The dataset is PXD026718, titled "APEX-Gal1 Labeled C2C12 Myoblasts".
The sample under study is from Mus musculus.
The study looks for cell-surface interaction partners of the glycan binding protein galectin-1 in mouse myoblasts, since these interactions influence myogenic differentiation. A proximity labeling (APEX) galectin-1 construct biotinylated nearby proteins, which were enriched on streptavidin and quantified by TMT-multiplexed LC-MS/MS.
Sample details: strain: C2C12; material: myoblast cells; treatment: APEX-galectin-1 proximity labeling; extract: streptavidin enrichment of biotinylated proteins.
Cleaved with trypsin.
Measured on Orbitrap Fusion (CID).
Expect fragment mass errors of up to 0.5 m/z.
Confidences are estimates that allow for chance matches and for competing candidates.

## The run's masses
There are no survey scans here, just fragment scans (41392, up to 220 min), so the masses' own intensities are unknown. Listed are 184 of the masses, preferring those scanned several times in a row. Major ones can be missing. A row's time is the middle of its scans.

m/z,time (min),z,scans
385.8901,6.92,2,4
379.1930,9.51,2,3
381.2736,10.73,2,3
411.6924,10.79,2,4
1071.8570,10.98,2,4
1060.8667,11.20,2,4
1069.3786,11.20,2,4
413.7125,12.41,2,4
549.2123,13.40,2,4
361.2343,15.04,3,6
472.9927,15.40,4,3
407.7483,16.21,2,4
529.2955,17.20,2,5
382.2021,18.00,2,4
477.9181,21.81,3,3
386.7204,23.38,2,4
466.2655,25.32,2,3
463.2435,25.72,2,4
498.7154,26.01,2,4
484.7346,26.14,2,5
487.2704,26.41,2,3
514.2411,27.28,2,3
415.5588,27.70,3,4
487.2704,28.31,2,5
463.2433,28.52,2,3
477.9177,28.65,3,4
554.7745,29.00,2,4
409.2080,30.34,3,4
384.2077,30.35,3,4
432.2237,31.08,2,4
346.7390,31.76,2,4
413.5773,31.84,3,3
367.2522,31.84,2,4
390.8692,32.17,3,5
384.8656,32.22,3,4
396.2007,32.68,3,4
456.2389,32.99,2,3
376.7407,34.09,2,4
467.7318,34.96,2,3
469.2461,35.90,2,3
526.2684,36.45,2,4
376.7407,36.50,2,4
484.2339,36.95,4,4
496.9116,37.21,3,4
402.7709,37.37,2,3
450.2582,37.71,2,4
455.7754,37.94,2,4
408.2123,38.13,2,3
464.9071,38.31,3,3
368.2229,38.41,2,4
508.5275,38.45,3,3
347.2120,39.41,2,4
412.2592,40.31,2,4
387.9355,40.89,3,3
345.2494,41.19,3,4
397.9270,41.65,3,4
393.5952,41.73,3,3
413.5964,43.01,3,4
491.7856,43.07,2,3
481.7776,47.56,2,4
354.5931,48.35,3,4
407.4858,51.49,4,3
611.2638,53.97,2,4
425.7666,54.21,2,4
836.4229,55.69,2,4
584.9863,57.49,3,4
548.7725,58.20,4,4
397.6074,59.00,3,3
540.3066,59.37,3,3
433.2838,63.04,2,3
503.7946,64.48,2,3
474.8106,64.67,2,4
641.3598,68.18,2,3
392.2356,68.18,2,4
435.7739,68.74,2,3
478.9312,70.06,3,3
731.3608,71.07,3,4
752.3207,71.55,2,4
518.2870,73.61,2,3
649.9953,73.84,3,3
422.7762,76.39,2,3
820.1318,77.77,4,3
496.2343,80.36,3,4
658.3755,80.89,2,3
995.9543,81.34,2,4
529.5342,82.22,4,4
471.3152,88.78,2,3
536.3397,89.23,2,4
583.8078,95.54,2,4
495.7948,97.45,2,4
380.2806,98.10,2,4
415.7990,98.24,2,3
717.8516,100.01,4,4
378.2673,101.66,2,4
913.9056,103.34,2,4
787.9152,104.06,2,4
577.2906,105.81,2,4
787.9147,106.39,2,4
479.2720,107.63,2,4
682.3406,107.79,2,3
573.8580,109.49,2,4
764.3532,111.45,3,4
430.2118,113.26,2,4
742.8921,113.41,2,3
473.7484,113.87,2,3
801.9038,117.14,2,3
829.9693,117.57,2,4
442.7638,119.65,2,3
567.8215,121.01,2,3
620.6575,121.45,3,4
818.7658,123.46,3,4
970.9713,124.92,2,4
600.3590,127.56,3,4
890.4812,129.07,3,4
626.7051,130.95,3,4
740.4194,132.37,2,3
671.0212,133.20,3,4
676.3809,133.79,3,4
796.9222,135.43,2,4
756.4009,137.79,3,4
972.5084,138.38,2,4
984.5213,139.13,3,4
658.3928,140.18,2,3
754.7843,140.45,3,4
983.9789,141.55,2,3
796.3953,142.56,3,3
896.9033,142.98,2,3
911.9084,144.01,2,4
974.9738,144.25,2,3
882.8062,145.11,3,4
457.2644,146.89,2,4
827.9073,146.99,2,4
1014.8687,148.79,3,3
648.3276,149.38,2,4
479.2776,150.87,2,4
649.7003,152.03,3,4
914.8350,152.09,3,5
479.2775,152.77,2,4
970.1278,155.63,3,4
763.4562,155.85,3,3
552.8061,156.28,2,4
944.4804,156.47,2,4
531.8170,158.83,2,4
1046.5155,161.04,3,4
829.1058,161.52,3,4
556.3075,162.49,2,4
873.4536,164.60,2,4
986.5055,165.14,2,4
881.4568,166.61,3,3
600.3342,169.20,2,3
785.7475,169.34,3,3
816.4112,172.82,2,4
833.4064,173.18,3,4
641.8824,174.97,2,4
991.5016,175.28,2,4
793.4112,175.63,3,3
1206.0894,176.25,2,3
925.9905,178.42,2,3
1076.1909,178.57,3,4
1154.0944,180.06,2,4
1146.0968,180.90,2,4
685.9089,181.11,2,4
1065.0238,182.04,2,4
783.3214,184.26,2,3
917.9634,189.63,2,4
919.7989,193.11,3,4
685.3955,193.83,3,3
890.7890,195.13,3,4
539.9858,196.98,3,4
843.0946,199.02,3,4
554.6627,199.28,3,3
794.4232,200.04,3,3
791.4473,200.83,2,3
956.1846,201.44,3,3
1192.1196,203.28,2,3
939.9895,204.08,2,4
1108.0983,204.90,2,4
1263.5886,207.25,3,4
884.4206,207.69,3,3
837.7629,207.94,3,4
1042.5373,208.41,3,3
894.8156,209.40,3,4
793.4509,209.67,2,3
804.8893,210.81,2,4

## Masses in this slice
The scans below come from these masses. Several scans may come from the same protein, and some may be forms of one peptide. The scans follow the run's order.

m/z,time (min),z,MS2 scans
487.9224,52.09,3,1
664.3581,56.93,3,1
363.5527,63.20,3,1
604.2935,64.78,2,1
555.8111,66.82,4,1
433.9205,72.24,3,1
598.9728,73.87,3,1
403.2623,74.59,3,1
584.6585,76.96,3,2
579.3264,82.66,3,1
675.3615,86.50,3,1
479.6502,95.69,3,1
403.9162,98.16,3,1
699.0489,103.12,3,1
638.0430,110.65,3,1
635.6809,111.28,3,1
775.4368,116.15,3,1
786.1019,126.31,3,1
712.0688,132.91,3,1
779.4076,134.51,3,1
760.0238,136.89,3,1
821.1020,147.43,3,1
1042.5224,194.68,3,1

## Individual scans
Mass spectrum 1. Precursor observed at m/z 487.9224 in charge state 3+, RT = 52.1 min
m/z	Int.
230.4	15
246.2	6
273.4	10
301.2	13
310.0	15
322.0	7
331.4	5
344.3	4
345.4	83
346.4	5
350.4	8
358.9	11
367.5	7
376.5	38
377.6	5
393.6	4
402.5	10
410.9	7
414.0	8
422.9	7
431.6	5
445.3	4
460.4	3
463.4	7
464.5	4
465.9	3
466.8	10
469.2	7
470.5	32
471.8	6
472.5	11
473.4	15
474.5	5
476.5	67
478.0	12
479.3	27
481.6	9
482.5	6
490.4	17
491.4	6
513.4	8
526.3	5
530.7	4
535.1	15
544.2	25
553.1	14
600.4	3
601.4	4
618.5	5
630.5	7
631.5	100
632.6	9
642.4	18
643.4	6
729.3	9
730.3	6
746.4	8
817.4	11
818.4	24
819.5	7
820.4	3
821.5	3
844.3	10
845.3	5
ID: HLVYESDQNK(+229.16)
How sure: 0.99
Competing matches: none in contention
Ions assigned:
376.5: y1
490.4: y2
618.5: y3
310.0: y3²⁺
410.9: y5²⁺
350.4: b3
513.4: b4
642.4: b5
729.3: b6
844.3: b7
422.9: b7²⁺
544.2: b9²⁺
473.4: y2-NH3
414.0: b7-H2O²⁺
478.0: b8-H2O²⁺
377.6: y1 M+1
474.5: y2-NH3 M+1
491.4: y2 M+1
643.4: b5 M+1
845.3: b7 M+1

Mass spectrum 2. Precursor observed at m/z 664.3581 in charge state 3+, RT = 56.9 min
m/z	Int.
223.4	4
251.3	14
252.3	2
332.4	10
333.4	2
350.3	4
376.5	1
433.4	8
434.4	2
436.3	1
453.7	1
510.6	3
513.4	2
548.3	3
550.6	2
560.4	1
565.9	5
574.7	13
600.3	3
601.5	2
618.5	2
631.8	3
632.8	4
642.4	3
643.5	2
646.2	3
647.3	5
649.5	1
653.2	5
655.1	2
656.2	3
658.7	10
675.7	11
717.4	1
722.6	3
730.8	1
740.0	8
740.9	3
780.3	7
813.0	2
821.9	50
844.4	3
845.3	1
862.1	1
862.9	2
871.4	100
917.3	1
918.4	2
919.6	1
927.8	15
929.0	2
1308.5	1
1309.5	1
Compared with scan 1, the neutral mass is about 529.31 Da heavier. Recurring here: scan 1's b3, b5 and b7. Moved by the same mass, divided by the ion's charge: scan 1's y3²⁺ to 574.7 (y6²⁺ here), y5²⁺ to 675.7 (y8²⁺ here).
ID: HLVYESDQNK(+229.16)DGK(+229.16)
How sure: 0.99
Competing matches: none in contention
Ions assigned:
433.4: y2
510.6: y5²⁺
574.7: y6²⁺
631.8: y7²⁺
675.7: y8²⁺
740.0: y9²⁺
821.9: y10²⁺
871.4: y11²⁺
927.8: y12²⁺
251.3: b2
350.3: b3
642.4: b5
844.4: b7
722.6: b10²⁺
780.3: b11²⁺
332.4: b3-H2O
223.4: a2
658.7: precursor-H2O³⁺
434.4: y2 M+1
845.3: b7 M+1

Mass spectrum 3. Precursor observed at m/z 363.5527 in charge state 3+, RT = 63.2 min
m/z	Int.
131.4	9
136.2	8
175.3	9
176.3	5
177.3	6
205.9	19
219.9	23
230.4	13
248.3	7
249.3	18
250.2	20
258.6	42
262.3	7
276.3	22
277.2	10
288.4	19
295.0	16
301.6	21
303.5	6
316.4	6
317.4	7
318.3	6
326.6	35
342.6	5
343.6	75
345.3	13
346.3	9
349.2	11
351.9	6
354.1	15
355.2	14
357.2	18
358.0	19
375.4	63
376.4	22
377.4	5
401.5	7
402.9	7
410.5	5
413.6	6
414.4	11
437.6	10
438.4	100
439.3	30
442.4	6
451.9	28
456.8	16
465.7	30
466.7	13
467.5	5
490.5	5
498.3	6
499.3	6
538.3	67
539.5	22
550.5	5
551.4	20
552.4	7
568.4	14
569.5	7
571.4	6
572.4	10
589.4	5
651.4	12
ID: (+229.16)-AHLYSLR
How sure: 0.95
Competing matches: none in contention
Ions assigned:
175.3: y1
288.4: y2
375.4: y3
538.3: y4
651.4: y5
326.6: y5²⁺
438.4: b2
219.9: b2²⁺
551.4: b3
276.3: b3²⁺
401.5: b5²⁺
410.5: a2
136.2: immonium Y
376.4: y3 M+1
439.3: b2 M+1
539.5: y4 M+1
552.4: b3 M+1

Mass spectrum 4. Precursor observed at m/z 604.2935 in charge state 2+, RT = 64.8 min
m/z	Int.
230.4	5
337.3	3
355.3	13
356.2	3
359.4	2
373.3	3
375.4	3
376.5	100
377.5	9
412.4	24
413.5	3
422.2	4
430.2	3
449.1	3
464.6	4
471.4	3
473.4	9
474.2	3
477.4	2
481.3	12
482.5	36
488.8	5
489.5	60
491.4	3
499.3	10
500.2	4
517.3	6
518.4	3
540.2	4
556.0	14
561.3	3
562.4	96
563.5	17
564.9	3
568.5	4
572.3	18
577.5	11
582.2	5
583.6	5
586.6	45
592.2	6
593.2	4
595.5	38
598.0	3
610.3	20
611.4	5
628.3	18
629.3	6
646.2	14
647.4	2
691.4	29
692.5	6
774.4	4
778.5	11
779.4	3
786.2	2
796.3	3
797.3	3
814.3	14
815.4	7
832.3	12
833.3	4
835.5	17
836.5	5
ID: EDQGSEWK(+229.16)
How sure: 0.99
Competing matches: none in contention
Ions assigned:
376.5: y1
562.4: y2
691.4: y3
778.5: y4
835.5: y5
482.5: y6²⁺
430.2: b4
517.3: b5
646.2: b6
832.3: b7
473.4: y6-H2O²⁺
355.3: b3-H2O
499.3: b5-H2O
628.3: b6-H2O
814.3: b7-H2O
595.5: precursor-H2O²⁺
377.5: y1 M+1
518.4: b5 M+1
563.5: y2 M+1
647.4: b6 M+1
692.5: y3 M+1
779.4: y4 M+1
833.3: b7 M+1
836.5: y5 M+1

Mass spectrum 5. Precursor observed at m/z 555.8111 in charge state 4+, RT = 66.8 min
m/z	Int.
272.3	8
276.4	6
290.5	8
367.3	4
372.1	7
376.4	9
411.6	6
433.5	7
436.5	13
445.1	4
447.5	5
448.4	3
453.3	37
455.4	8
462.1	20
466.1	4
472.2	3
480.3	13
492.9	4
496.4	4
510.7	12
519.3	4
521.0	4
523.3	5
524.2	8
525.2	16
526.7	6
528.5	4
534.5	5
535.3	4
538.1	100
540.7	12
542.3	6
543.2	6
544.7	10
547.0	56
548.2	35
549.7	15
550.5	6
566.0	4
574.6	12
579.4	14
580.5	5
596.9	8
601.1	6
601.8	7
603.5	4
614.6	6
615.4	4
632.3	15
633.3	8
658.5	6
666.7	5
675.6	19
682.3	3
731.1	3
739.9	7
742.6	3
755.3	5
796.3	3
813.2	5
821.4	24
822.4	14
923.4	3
Against scan 2, this peptide measures about 229.16 Da heavier. Recurring here: scan 2's y5²⁺, y6²⁺, y8²⁺, y9²⁺ and y10²⁺. Shifted by that mass: scan 2's b2 to 480.3, b3 to 579.4.
ID: (+229.16)-HLVYESDQNK(+229.16)DGK(+229.16)
How sure: 0.99
Competing matches: none in contention
Ions assigned:
376.4: y1
453.3: y4²⁺
510.7: y5²⁺
574.6: y6²⁺
632.3: y7²⁺
675.6: y8²⁺
739.9: y9²⁺
821.4: y10²⁺
367.3: b1
480.3: b2
579.4: b3
436.5: b5²⁺
596.9: b11³⁺
580.5: b3 M+1

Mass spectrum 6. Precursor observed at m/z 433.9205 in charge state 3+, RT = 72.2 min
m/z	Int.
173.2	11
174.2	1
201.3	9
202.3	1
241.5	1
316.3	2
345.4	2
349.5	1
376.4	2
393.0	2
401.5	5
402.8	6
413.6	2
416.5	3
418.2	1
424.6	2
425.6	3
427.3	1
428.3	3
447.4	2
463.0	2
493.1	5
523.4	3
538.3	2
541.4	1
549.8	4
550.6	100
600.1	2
ID: TVDLSSHLAK(+229.16)
How sure: 0.99
Competing matches: none in contention
Ions assigned:
376.4: y1
447.4: y2
393.0: y5²⁺
493.1: y7²⁺
550.6: y8²⁺
201.3: b2
316.3: b3
173.2: a2

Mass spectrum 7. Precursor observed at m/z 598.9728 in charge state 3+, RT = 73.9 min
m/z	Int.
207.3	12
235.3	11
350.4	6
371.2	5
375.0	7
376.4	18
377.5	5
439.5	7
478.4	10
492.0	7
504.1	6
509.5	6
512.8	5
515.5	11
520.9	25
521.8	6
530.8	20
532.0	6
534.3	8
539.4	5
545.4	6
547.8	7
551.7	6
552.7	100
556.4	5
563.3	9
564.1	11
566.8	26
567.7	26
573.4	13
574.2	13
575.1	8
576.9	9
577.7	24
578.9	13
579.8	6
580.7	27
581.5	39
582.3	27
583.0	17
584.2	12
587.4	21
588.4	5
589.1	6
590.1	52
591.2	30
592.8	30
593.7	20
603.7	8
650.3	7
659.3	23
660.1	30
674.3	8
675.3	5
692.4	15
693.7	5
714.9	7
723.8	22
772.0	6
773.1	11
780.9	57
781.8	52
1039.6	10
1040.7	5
ID: SFDQLTPEESK(+229.16)ER
How sure: 0.99
Competing matches: none in contention
Ions assigned:
439.5: y5²⁺
552.7: y7²⁺
659.3: y9²⁺
723.8: y10²⁺
780.9: y11²⁺
235.3: b2
478.4: b4
692.4: b6
567.7: b10²⁺
573.4: b5-H2O
674.3: b6-H2O
563.3: a5

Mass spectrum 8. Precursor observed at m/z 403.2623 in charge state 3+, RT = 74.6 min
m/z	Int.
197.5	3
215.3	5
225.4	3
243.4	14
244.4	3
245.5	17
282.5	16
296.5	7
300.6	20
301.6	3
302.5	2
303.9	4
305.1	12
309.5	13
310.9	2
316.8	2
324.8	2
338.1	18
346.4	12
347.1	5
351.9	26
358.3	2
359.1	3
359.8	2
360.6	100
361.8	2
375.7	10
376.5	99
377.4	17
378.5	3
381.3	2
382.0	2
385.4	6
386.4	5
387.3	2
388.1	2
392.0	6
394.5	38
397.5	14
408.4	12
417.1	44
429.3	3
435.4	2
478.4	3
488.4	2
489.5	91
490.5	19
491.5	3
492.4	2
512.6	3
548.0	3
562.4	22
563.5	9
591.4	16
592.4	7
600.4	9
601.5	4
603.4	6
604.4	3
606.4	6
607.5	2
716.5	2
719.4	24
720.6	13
ID: LAHLGVQIK(+229.16)
How sure: 0.99
Competing matches: none in contention
Ions assigned:
376.5: y1
489.5: y2
245.5: y2²⁺
309.5: y3²⁺
716.5: y4
512.6: y7²⁺
548.0: y8²⁺
435.4: b4
591.4: b6
719.4: b7
360.6: b7²⁺
417.1: b8²⁺
600.4: y3-NH3
397.5: precursor-H2O³⁺
377.4: y1 M+1
490.5: y2 M+1
592.4: b6 M+1
601.5: y3-NH3 M+1
720.6: b7 M+1

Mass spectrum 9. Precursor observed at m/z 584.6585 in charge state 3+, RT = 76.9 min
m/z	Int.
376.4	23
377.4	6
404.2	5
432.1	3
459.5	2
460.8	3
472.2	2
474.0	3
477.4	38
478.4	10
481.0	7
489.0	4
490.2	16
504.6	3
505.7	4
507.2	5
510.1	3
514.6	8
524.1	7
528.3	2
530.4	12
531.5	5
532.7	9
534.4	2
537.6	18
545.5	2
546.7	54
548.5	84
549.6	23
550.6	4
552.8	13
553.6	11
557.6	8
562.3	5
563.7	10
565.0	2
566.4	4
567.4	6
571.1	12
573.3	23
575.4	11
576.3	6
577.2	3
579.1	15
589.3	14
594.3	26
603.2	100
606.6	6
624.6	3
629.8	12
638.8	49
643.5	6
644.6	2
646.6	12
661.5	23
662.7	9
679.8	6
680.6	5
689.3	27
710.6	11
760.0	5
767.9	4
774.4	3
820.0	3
ID: M(+15.99)ADK(+229.16)DGDLIATK(+229.16)
How sure: 0.99
Competing matches: none in contention
Ions assigned:
376.4: y1
477.4: y2
548.5: y3
661.5: y4
490.2: b7²⁺
546.7: b8²⁺
603.2: b9²⁺
638.8: b10²⁺
689.3: b11²⁺
579.1: precursor-H2O³⁺
377.4: y1 M+1
478.4: y2 M+1
549.6: y3 M+1

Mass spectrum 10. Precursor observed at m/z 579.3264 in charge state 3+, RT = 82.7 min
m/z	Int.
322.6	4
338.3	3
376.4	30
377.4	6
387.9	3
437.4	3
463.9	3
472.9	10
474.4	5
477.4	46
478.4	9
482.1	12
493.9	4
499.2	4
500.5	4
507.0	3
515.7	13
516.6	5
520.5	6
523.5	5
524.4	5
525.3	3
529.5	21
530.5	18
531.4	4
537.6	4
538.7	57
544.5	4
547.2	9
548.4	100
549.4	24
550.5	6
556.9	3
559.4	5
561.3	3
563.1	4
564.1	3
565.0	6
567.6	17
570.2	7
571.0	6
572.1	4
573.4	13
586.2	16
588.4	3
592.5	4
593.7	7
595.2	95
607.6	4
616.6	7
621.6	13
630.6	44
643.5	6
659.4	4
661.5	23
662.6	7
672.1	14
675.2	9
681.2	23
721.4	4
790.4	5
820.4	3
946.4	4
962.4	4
Relative to scan 9, this peptide measures about 16.00 Da lighter. Shared peaks include scan 9's y1, y2, y3 and y4. Shifted by that mass, divided by the ion's charge: scan 9's b7²⁺ to 482.1, b8²⁺ to 538.7, b9²⁺ to 595.2, b10²⁺ to 630.6, b11²⁺ to 681.2.
ID: MADK(+229.16)DGDLIATK(+229.16)
How sure: 0.99
Competing matches: none in contention
Ions assigned:
376.4: y1
477.4: y2
548.4: y3
661.5: y4
675.2: b4
790.4: b5
962.4: b7
482.1: b7²⁺
538.7: b8²⁺
595.2: b9²⁺
630.6: b10²⁺
681.2: b11²⁺
643.5: y4-H2O
472.9: b7-H2O²⁺
529.5: b8-H2O²⁺
586.2: b9-H2O²⁺
621.6: b10-H2O²⁺
672.1: b11-H2O²⁺
573.4: precursor-H2O³⁺
377.4: y1 M+1
478.4: y2 M+1
549.4: y3 M+1
662.6: y4 M+1

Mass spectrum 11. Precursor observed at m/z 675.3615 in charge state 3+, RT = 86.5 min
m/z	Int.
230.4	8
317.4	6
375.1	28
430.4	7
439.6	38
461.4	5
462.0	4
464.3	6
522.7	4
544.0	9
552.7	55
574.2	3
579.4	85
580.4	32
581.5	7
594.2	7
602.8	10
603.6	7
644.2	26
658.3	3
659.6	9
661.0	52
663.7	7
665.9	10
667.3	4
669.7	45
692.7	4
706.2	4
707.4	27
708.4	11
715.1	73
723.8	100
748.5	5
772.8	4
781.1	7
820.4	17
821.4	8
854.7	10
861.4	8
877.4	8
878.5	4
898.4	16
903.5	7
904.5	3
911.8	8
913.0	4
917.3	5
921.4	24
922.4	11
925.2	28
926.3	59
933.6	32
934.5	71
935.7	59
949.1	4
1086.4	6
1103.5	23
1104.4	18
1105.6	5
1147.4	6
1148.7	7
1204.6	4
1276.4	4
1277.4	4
Against scan 7, this peptide measures about 229.17 Da heavier. The peaks in common include that scan's y7²⁺, y9²⁺, y10²⁺ and y11²⁺. Moved by the same mass: that scan's b2 to 464.3, b4 to 707.4, b6 to 921.4.
ID: (+229.16)-SFDQLTPEESK(+229.16)ER
How sure: 0.99
Competing matches: none in contention
Ions assigned:
748.5: y4
375.1: y4²⁺
877.4: y5
1103.5: y7
552.7: y7²⁺
1204.6: y8
602.8: y8²⁺
659.6: y9²⁺
723.8: y10²⁺
781.1: y11²⁺
854.7: y12²⁺
464.3: b2
579.4: b3
707.4: b4
820.4: b5
921.4: b6
461.4: b6²⁺
1147.4: b8
574.2: b8²⁺
1276.4: b9
925.2: b12²⁺
644.2: y3-NH3
903.5: b6-H2O
669.7: precursor-H2O³⁺
580.4: b3 M+1
708.4: b4 M+1
821.4: b5 M+1
878.5: y5 M+1
904.5: b6-H2O M+1
922.4: b6 M+1
1104.4: y7 M+1
1277.4: b9 M+1

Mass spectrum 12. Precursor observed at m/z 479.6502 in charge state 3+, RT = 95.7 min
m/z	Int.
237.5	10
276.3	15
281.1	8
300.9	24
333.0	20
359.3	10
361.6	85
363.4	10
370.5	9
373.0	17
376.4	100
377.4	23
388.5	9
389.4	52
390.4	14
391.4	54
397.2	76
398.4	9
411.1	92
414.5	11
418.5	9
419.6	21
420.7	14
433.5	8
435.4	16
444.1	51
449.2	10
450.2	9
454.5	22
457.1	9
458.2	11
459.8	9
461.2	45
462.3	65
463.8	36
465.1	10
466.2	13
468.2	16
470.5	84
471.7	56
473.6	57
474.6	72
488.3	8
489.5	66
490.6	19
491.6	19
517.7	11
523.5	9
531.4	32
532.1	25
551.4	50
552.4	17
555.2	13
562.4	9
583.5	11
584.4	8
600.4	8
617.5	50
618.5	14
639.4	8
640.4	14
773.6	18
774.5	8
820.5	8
Against scan 8, the neutral mass is about 229.16 Da heavier. Recurring here: that scan's y1 and y2. Moved by the same mass, divided by the ion's charge: that scan's b6 to 820.5, b8²⁺ to 531.4.
ID: (+229.16)-LAHLGVQIK(+229.16)
How sure: 0.98
Competing matches: none in contention
Ions assigned:
376.4: y1
489.5: y2
617.5: y3
773.6: y5
444.1: y6²⁺
414.5: b2
551.4: b3
276.3: b3²⁺
333.0: b4²⁺
361.6: b5²⁺
820.5: b6
411.1: b6²⁺
531.4: b8²⁺
377.4: y1 M+1
490.6: y2 M+1
552.4: b3 M+1
618.5: y3 M+1
774.5: y5 M+1

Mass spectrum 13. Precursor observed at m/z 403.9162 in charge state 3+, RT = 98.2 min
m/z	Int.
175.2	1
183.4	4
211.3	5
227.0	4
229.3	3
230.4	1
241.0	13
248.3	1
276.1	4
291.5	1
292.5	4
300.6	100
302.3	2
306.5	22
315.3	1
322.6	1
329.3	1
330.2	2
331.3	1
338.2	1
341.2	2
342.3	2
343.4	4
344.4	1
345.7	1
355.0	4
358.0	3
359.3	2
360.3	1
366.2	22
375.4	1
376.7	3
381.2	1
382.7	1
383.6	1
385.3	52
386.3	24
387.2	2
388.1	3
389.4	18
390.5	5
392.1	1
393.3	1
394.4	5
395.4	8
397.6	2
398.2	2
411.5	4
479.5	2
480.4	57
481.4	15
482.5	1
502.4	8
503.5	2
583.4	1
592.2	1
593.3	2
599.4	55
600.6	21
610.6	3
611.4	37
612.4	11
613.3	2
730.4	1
ID: (+229.16)-LHMPLLTR
How sure: 0.99
Competing matches: none in contention
Ions assigned:
389.4: y3
502.4: y4
599.4: y5
300.6: y5²⁺
366.2: y6²⁺
343.4: b1
480.4: b2
241.0: b2²⁺
611.4: b3
306.5: b3²⁺
355.0: b4²⁺
411.5: b5²⁺
390.5: y3 M+1
481.4: b2 M+1
503.5: y4 M+1
600.6: y5 M+1
612.4: b3 M+1

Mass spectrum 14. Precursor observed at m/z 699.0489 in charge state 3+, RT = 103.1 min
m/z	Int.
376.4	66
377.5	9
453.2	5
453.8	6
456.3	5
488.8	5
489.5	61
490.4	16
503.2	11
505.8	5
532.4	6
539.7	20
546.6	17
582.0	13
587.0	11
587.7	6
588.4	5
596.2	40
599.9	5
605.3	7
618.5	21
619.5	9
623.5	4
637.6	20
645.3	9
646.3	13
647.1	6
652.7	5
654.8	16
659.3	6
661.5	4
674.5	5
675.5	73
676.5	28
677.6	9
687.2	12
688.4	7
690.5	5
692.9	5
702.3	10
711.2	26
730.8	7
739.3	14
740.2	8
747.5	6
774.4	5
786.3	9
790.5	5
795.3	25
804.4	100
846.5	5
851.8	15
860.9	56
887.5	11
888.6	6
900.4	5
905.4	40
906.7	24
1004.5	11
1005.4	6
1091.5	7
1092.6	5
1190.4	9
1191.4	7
ID: IDADK(+229.16)DGFVTEGELK(+229.16)
How sure: 0.99
Competing matches: none in contention
Ions assigned:
376.4: y1
489.5: y2
618.5: y3
675.5: y4
804.4: y5
905.4: y6
1004.5: y7
503.2: y7²⁺
887.5: b6
1091.5: b8
546.6: b8²⁺
596.2: b9²⁺
646.3: b10²⁺
711.2: b11²⁺
739.3: b12²⁺
860.9: b14²⁺
587.0: b9-H2O²⁺
637.6: b10-H2O²⁺
377.5: y1 M+1
490.4: y2 M+1
619.5: y3 M+1
676.5: y4 M+1
1005.4: y7 M+1
1092.6: b8 M+1

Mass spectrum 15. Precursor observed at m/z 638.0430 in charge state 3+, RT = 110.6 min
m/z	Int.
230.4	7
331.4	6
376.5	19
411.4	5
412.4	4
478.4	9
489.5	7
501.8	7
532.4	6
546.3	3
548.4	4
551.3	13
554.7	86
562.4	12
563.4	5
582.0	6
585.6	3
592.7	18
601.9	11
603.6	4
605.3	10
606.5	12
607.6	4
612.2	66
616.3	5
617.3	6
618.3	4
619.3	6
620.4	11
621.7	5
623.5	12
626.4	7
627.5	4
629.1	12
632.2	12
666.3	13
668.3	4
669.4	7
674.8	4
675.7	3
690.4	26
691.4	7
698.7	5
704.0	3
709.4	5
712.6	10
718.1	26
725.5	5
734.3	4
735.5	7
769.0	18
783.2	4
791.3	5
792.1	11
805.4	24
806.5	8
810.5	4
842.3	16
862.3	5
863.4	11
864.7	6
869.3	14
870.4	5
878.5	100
ID: (+229.16)-TFPDDK(+229.16)NFLK(+229.16)
How sure: 0.99
Competing matches: none in contention
Ions assigned:
376.5: y1
489.5: y2
554.7: y5²⁺
612.2: y6²⁺
669.4: y7²⁺
718.1: y8²⁺
478.4: b2
690.4: b4
805.4: b5
582.0: b6²⁺
712.6: b8²⁺
769.0: b9²⁺
632.2: precursor-H2O³⁺
691.4: b4 M+1
806.5: b5 M+1

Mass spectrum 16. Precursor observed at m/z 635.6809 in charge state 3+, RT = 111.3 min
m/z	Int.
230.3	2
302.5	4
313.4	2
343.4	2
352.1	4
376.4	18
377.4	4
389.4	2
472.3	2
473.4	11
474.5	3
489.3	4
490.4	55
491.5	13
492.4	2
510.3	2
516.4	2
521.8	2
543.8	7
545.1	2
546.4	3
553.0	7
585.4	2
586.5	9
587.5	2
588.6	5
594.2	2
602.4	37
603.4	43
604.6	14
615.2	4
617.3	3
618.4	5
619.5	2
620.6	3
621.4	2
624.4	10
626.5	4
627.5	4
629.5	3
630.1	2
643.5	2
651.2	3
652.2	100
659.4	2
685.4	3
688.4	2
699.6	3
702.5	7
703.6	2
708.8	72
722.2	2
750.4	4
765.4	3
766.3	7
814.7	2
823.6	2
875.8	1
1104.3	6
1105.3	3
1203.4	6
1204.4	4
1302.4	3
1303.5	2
ID: IFQANNDATEVVLNK(+229.16)
How sure: 0.99
Competing matches: none in contention
Ions assigned:
376.4: y1
490.4: y2
603.4: y3
702.5: y4
516.4: y7²⁺
688.4: b6
602.4: b11²⁺
652.2: b12²⁺
708.8: b13²⁺
765.4: b14²⁺
473.4: y2-NH3
586.5: y3-NH3
377.4: y1 M+1
474.5: y2-NH3 M+1
491.5: y2 M+1
587.5: y3-NH3 M+1
703.6: y4 M+1

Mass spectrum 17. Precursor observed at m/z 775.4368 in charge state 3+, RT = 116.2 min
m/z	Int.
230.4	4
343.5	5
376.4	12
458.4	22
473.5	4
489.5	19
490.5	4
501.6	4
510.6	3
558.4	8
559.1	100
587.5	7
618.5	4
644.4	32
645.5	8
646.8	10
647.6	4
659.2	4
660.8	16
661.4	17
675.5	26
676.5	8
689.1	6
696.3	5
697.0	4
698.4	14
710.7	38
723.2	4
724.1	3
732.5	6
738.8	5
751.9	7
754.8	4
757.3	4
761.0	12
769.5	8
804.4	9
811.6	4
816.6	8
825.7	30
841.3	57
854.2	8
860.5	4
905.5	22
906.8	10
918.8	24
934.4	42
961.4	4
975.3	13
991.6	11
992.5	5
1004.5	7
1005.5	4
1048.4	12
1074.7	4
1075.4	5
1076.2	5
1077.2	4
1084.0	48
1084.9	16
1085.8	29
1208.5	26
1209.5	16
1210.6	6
Compared with scan 14, this peptide measures about 229.16 Da heavier. The peaks in common include scan 14's y1, y2, y3, y4, y5 and y6. Moved by the same mass, divided by the ion's charge: that scan's b9²⁺ to 710.7, b10²⁺ to 761.0, b11²⁺ to 825.7, b12²⁺ to 854.2, b14²⁺ to 975.3.
ID: (+229.16)-IDADK(+229.16)DGFVTEGELK(+229.16)
How sure: 0.99
Competing matches: none in contention
Ions assigned:
376.4: y1
489.5: y2
618.5: y3
675.5: y4
804.4: y5
905.5: y6
841.3: y11²⁺
934.4: y13²⁺
991.6: y14²⁺
343.5: b1
458.4: b2
644.4: b4
559.1: b6²⁺
587.5: b7²⁺
710.7: b9²⁺
761.0: b10²⁺
825.7: b11²⁺
854.2: b12²⁺
918.8: b13²⁺
975.3: b14²⁺
751.9: b10-H2O²⁺
816.6: b11-H2O²⁺
769.5: precursor-H2O³⁺
490.5: y2 M+1
645.5: b4 M+1
676.5: y4 M+1

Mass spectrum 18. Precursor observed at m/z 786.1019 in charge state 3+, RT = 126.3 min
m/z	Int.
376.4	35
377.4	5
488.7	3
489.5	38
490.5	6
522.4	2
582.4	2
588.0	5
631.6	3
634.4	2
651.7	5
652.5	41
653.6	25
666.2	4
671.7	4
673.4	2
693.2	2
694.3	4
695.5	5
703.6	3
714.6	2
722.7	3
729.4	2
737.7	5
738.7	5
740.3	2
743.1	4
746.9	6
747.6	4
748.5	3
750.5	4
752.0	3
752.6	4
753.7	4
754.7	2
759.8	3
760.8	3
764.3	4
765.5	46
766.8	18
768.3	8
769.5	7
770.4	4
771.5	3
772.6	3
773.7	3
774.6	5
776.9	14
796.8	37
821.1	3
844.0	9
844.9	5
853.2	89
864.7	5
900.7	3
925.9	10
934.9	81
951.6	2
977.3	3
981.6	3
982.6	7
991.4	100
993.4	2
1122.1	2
ID: HC(+57.02)GNIAPPTIISSGSVLYIK(+229.16)
How sure: 0.99
Competing matches: none in contention
Ions assigned:
376.4: y1
489.5: y2
652.5: y3
765.5: y4
864.7: y5
582.4: b5
750.5: b7
588.0: b11²⁺
631.6: b12²⁺
703.6: b14²⁺
796.8: b16²⁺
853.2: b17²⁺
934.9: b18²⁺
991.4: b19²⁺
925.9: b18-H2O²⁺
377.4: y1 M+1
490.5: y2 M+1

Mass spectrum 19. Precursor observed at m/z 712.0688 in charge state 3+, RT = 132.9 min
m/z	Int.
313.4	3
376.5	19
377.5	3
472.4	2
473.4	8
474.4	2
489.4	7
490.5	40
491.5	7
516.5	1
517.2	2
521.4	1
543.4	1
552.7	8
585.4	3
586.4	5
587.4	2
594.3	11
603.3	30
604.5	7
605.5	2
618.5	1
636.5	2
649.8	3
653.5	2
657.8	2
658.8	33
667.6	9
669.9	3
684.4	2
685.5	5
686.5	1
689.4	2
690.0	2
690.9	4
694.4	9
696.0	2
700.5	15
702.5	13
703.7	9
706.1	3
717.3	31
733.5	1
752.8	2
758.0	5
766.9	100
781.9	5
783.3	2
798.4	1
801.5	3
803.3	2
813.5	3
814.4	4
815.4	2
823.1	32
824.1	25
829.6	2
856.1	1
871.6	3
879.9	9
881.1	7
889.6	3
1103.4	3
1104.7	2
Against scan 16, the neutral mass is about 229.16 Da heavier. Recurring here: scan 16's y1 and y4. Moved by the same mass, divided by the ion's charge: that scan's b11²⁺ to 717.3, b14²⁺ to 879.9.
ID: (+229.16)-IFQANNDATEVVLNK(+229.16)
How sure: 0.99
Competing matches: none in contention
Ions assigned:
376.5: y1
702.5: y4
801.5: y5
667.6: b10²⁺
717.3: b11²⁺
879.9: b14²⁺
585.4: y3-H2O
594.3: b9-H2O²⁺
658.8: b10-H2O²⁺
490.5: y2 or b2
603.3: b9²⁺ or y3
823.1: y13²⁺ or b13²⁺
377.5: y1 M+1

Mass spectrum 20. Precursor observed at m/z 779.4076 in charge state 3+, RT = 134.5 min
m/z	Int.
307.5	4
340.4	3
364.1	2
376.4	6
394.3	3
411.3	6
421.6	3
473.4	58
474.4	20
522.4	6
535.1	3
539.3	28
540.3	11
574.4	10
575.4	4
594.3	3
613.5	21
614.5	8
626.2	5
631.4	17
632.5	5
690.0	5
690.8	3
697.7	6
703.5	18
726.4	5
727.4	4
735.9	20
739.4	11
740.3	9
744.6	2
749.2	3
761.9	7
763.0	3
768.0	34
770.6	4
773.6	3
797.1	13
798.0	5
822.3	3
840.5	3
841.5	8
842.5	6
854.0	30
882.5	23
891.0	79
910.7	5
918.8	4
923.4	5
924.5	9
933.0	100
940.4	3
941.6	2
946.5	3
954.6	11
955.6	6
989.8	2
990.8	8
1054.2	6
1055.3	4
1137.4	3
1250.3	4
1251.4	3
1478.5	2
ID: NPQAQPGEEWLQVDLGTPK(+229.16)
How sure: 0.99
Competing matches: none in contention
Ions assigned:
376.4: y1
473.4: y2
574.4: y3
631.4: y4
744.6: y5
411.3: b4
539.3: b5
690.0: b12²⁺
739.4: b13²⁺
797.1: b14²⁺
613.5: y4-H2O
726.4: y5-H2O
841.5: y6-H2O
954.6: y15-H2O²⁺
394.3: b4-NH3
522.4: b5-NH3
474.4: y2 M+1
540.3: b5 M+1
575.4: y3 M+1
632.5: y4 M+1
842.5: y6-H2O M+1

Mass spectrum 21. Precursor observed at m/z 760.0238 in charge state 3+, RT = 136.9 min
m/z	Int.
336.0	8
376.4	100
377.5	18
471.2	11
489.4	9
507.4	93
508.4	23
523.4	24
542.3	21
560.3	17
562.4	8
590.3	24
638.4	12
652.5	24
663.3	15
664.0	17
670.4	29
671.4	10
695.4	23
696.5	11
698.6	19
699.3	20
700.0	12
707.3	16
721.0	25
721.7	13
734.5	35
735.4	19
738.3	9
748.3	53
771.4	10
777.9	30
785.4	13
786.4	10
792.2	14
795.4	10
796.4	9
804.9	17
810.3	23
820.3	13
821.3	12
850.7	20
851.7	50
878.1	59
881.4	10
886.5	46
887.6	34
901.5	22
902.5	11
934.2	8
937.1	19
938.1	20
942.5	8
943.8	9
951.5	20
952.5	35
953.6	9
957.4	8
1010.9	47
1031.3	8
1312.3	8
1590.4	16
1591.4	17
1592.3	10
ID: EEFTAFLHPEEYDYMK(+229.16)
How sure: 0.99
Competing matches: none in contention
Ions assigned:
376.4: y1
507.4: y2
670.4: y3
336.0: y3²⁺
785.4: y4
721.0: y9²⁺
937.1: y13²⁺
1010.9: y14²⁺
804.9: b13²⁺
560.3: b5-H2O
957.4: b8-H2O
489.4: y2-H2O or b4-H2O
652.5: y8²⁺ or y3-H2O
886.5: y12²⁺ or b14²⁺
377.5: y1 M+1
508.4: y2 M+1
671.4: y3 M+1

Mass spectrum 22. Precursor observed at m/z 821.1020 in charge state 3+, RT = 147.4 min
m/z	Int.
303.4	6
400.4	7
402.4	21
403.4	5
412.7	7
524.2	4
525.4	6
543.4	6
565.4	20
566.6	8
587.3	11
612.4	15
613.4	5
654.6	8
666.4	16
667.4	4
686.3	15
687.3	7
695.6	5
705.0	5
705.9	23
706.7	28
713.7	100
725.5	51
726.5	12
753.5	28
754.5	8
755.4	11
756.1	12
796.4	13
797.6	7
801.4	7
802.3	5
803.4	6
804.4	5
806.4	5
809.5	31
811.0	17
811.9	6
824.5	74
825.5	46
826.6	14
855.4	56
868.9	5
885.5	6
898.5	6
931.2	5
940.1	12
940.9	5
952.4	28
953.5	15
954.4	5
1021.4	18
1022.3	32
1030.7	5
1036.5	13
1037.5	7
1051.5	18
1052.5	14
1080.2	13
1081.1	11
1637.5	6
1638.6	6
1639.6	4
ID: (+229.16)-GLPDLVPDPNYVQASTYVQR
How sure: 0.99
Competing matches: none in contention
Ions assigned:
402.4: y3
565.4: y4
666.4: y5
753.5: y6
952.4: y8
1051.5: y9
713.7: y12²⁺
868.9: y15²⁺
400.4: b2
612.4: b4
725.5: b5
1036.5: b8
705.9: b11²⁺
755.4: b12²⁺
855.4: b14²⁺
898.5: b15²⁺
1030.7: b17²⁺
1080.2: b18²⁺
806.4: y7-H2O
940.1: b16-H2O²⁺
824.5: y7 or b6
403.4: y3 M+1
613.4: b4 M+1
667.4: y5 M+1
726.5: b5 M+1
754.5: y6 M+1
953.5: y8 M+1
1037.5: b8 M+1
1052.5: y9 M+1

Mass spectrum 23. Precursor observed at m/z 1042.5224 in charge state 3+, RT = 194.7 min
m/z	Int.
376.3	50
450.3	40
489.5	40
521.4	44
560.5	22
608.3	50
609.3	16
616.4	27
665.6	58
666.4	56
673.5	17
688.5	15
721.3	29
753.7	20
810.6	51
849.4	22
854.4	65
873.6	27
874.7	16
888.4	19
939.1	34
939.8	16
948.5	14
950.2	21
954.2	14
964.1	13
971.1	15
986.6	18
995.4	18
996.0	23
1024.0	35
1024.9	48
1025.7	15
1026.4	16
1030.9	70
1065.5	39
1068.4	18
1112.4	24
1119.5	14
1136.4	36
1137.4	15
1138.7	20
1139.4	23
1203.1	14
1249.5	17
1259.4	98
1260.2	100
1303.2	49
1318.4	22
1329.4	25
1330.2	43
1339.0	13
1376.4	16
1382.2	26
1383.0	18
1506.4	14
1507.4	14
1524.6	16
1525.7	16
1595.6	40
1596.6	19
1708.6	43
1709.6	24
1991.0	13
ID: (+229.16)-VTDAPC(+57.02)SNMLGMLSGLIADTQISASSTR
How sure: 0.99
Competing matches: none in contention
Ions assigned:
450.3: y4
521.4: y5
608.3: y6
721.3: y7
849.4: y8
950.2: y9
1065.5: y10
1136.4: y11
1249.5: y12
810.6: y16²⁺
1026.4: y20²⁺
616.4: b4
1318.4: b10
688.5: b11²⁺
854.4: b14²⁺
939.1: b16²⁺
995.4: b17²⁺
1030.9: b18²⁺
1139.4: b20²⁺
1203.1: b21²⁺
1259.4: b22²⁺
1303.2: b23²⁺
1339.0: b24²⁺
1382.2: b25²⁺
1119.5: y11-NH3
986.6: b17-H2O²⁺
753.7: y15²⁺ or b12²⁺
873.6: b6 or b15-H2O²⁺
609.3: y6 M+1
1137.4: y11 M+1

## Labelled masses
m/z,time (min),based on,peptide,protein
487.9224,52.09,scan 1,HLVYESDQNK(+229.16),Calu
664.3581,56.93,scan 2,HLVYESDQNK(+229.16)DGK(+229.16),Calu
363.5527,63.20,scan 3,(+229.16)-AHLYSLR,Loxl1
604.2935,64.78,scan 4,EDQGSEWK(+229.16),Nrp2
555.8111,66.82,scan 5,(+229.16)-HLVYESDQNK(+229.16)DGK(+229.16),Calu
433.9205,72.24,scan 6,TVDLSSHLAK(+229.16),Rpn1
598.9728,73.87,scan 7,SFDQLTPEESK(+229.16)ER,Calu
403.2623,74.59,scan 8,LAHLGVQIK(+229.16),Rpn1
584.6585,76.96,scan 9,M(+15.99)ADK(+229.16)DGDLIATK(+229.16),Calu
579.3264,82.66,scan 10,MADK(+229.16)DGDLIATK(+229.16),Calu
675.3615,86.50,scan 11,(+229.16)-SFDQLTPEESK(+229.16)ER,Calu
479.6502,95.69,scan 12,(+229.16)-LAHLGVQIK(+229.16),Rpn1
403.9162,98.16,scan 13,(+229.16)-LHMPLLTR,Nrp2
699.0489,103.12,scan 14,IDADK(+229.16)DGFVTEGELK(+229.16),a variant or close relative of Calu
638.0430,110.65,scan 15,(+229.16)-TFPDDK(+229.16)NFLK(+229.16),Nrp2
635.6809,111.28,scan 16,IFQANNDATEVVLNK(+229.16),Nrp2
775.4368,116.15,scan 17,(+229.16)-IDADK(+229.16)DGFVTEGELK(+229.16),a variant or close relative of Calu
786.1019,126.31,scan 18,HC(+57.02)GNIAPPTIISSGSVLYIK(+229.16),Nrp2
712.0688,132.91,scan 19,(+229.16)-IFQANNDATEVVLNK(+229.16),Nrp2
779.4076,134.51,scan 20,NPQAQPGEEWLQVDLGTPK(+229.16),Nrp2
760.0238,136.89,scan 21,EEFTAFLHPEEYDYMK(+229.16),Calu
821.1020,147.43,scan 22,(+229.16)-GLPDLVPDPNYVQASTYVQR,Loxl1
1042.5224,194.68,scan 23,(+229.16)-VTDAPC(+57.02)SNMLGMLSGLIADTQISASSTR,Nrp2

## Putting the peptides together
- Scans 1, 2, 5, 7, 9, 10, 11, 14, 17 and 21: 6 peptides of Calumenin (Calu, O35887) or of its close relatives.
- Scans 3 and 22: 2 peptides of Lysyl oxidase homolog 1 (Loxl1, P97873). These scans cover residues 401-427 of its 607 residues.
- Scans 4, 13, 15, 16, 18, 19, 20 and 23: 7 peptides of Neuropilin-2 (Nrp2, O35375). These scans cover residues 104-123, 383-405, 429-456, 478-496, 679-688 and 748-755 of its 931 residues.
- Scans 6, 8 and 12: 2 peptides of Dolichyl-diphosphooligosaccharide--protein glycosyltransferase subunit 1 (Rpn1, Q91YQ5). These scans cover residues 40-49 and 82-90 of its 608 residues.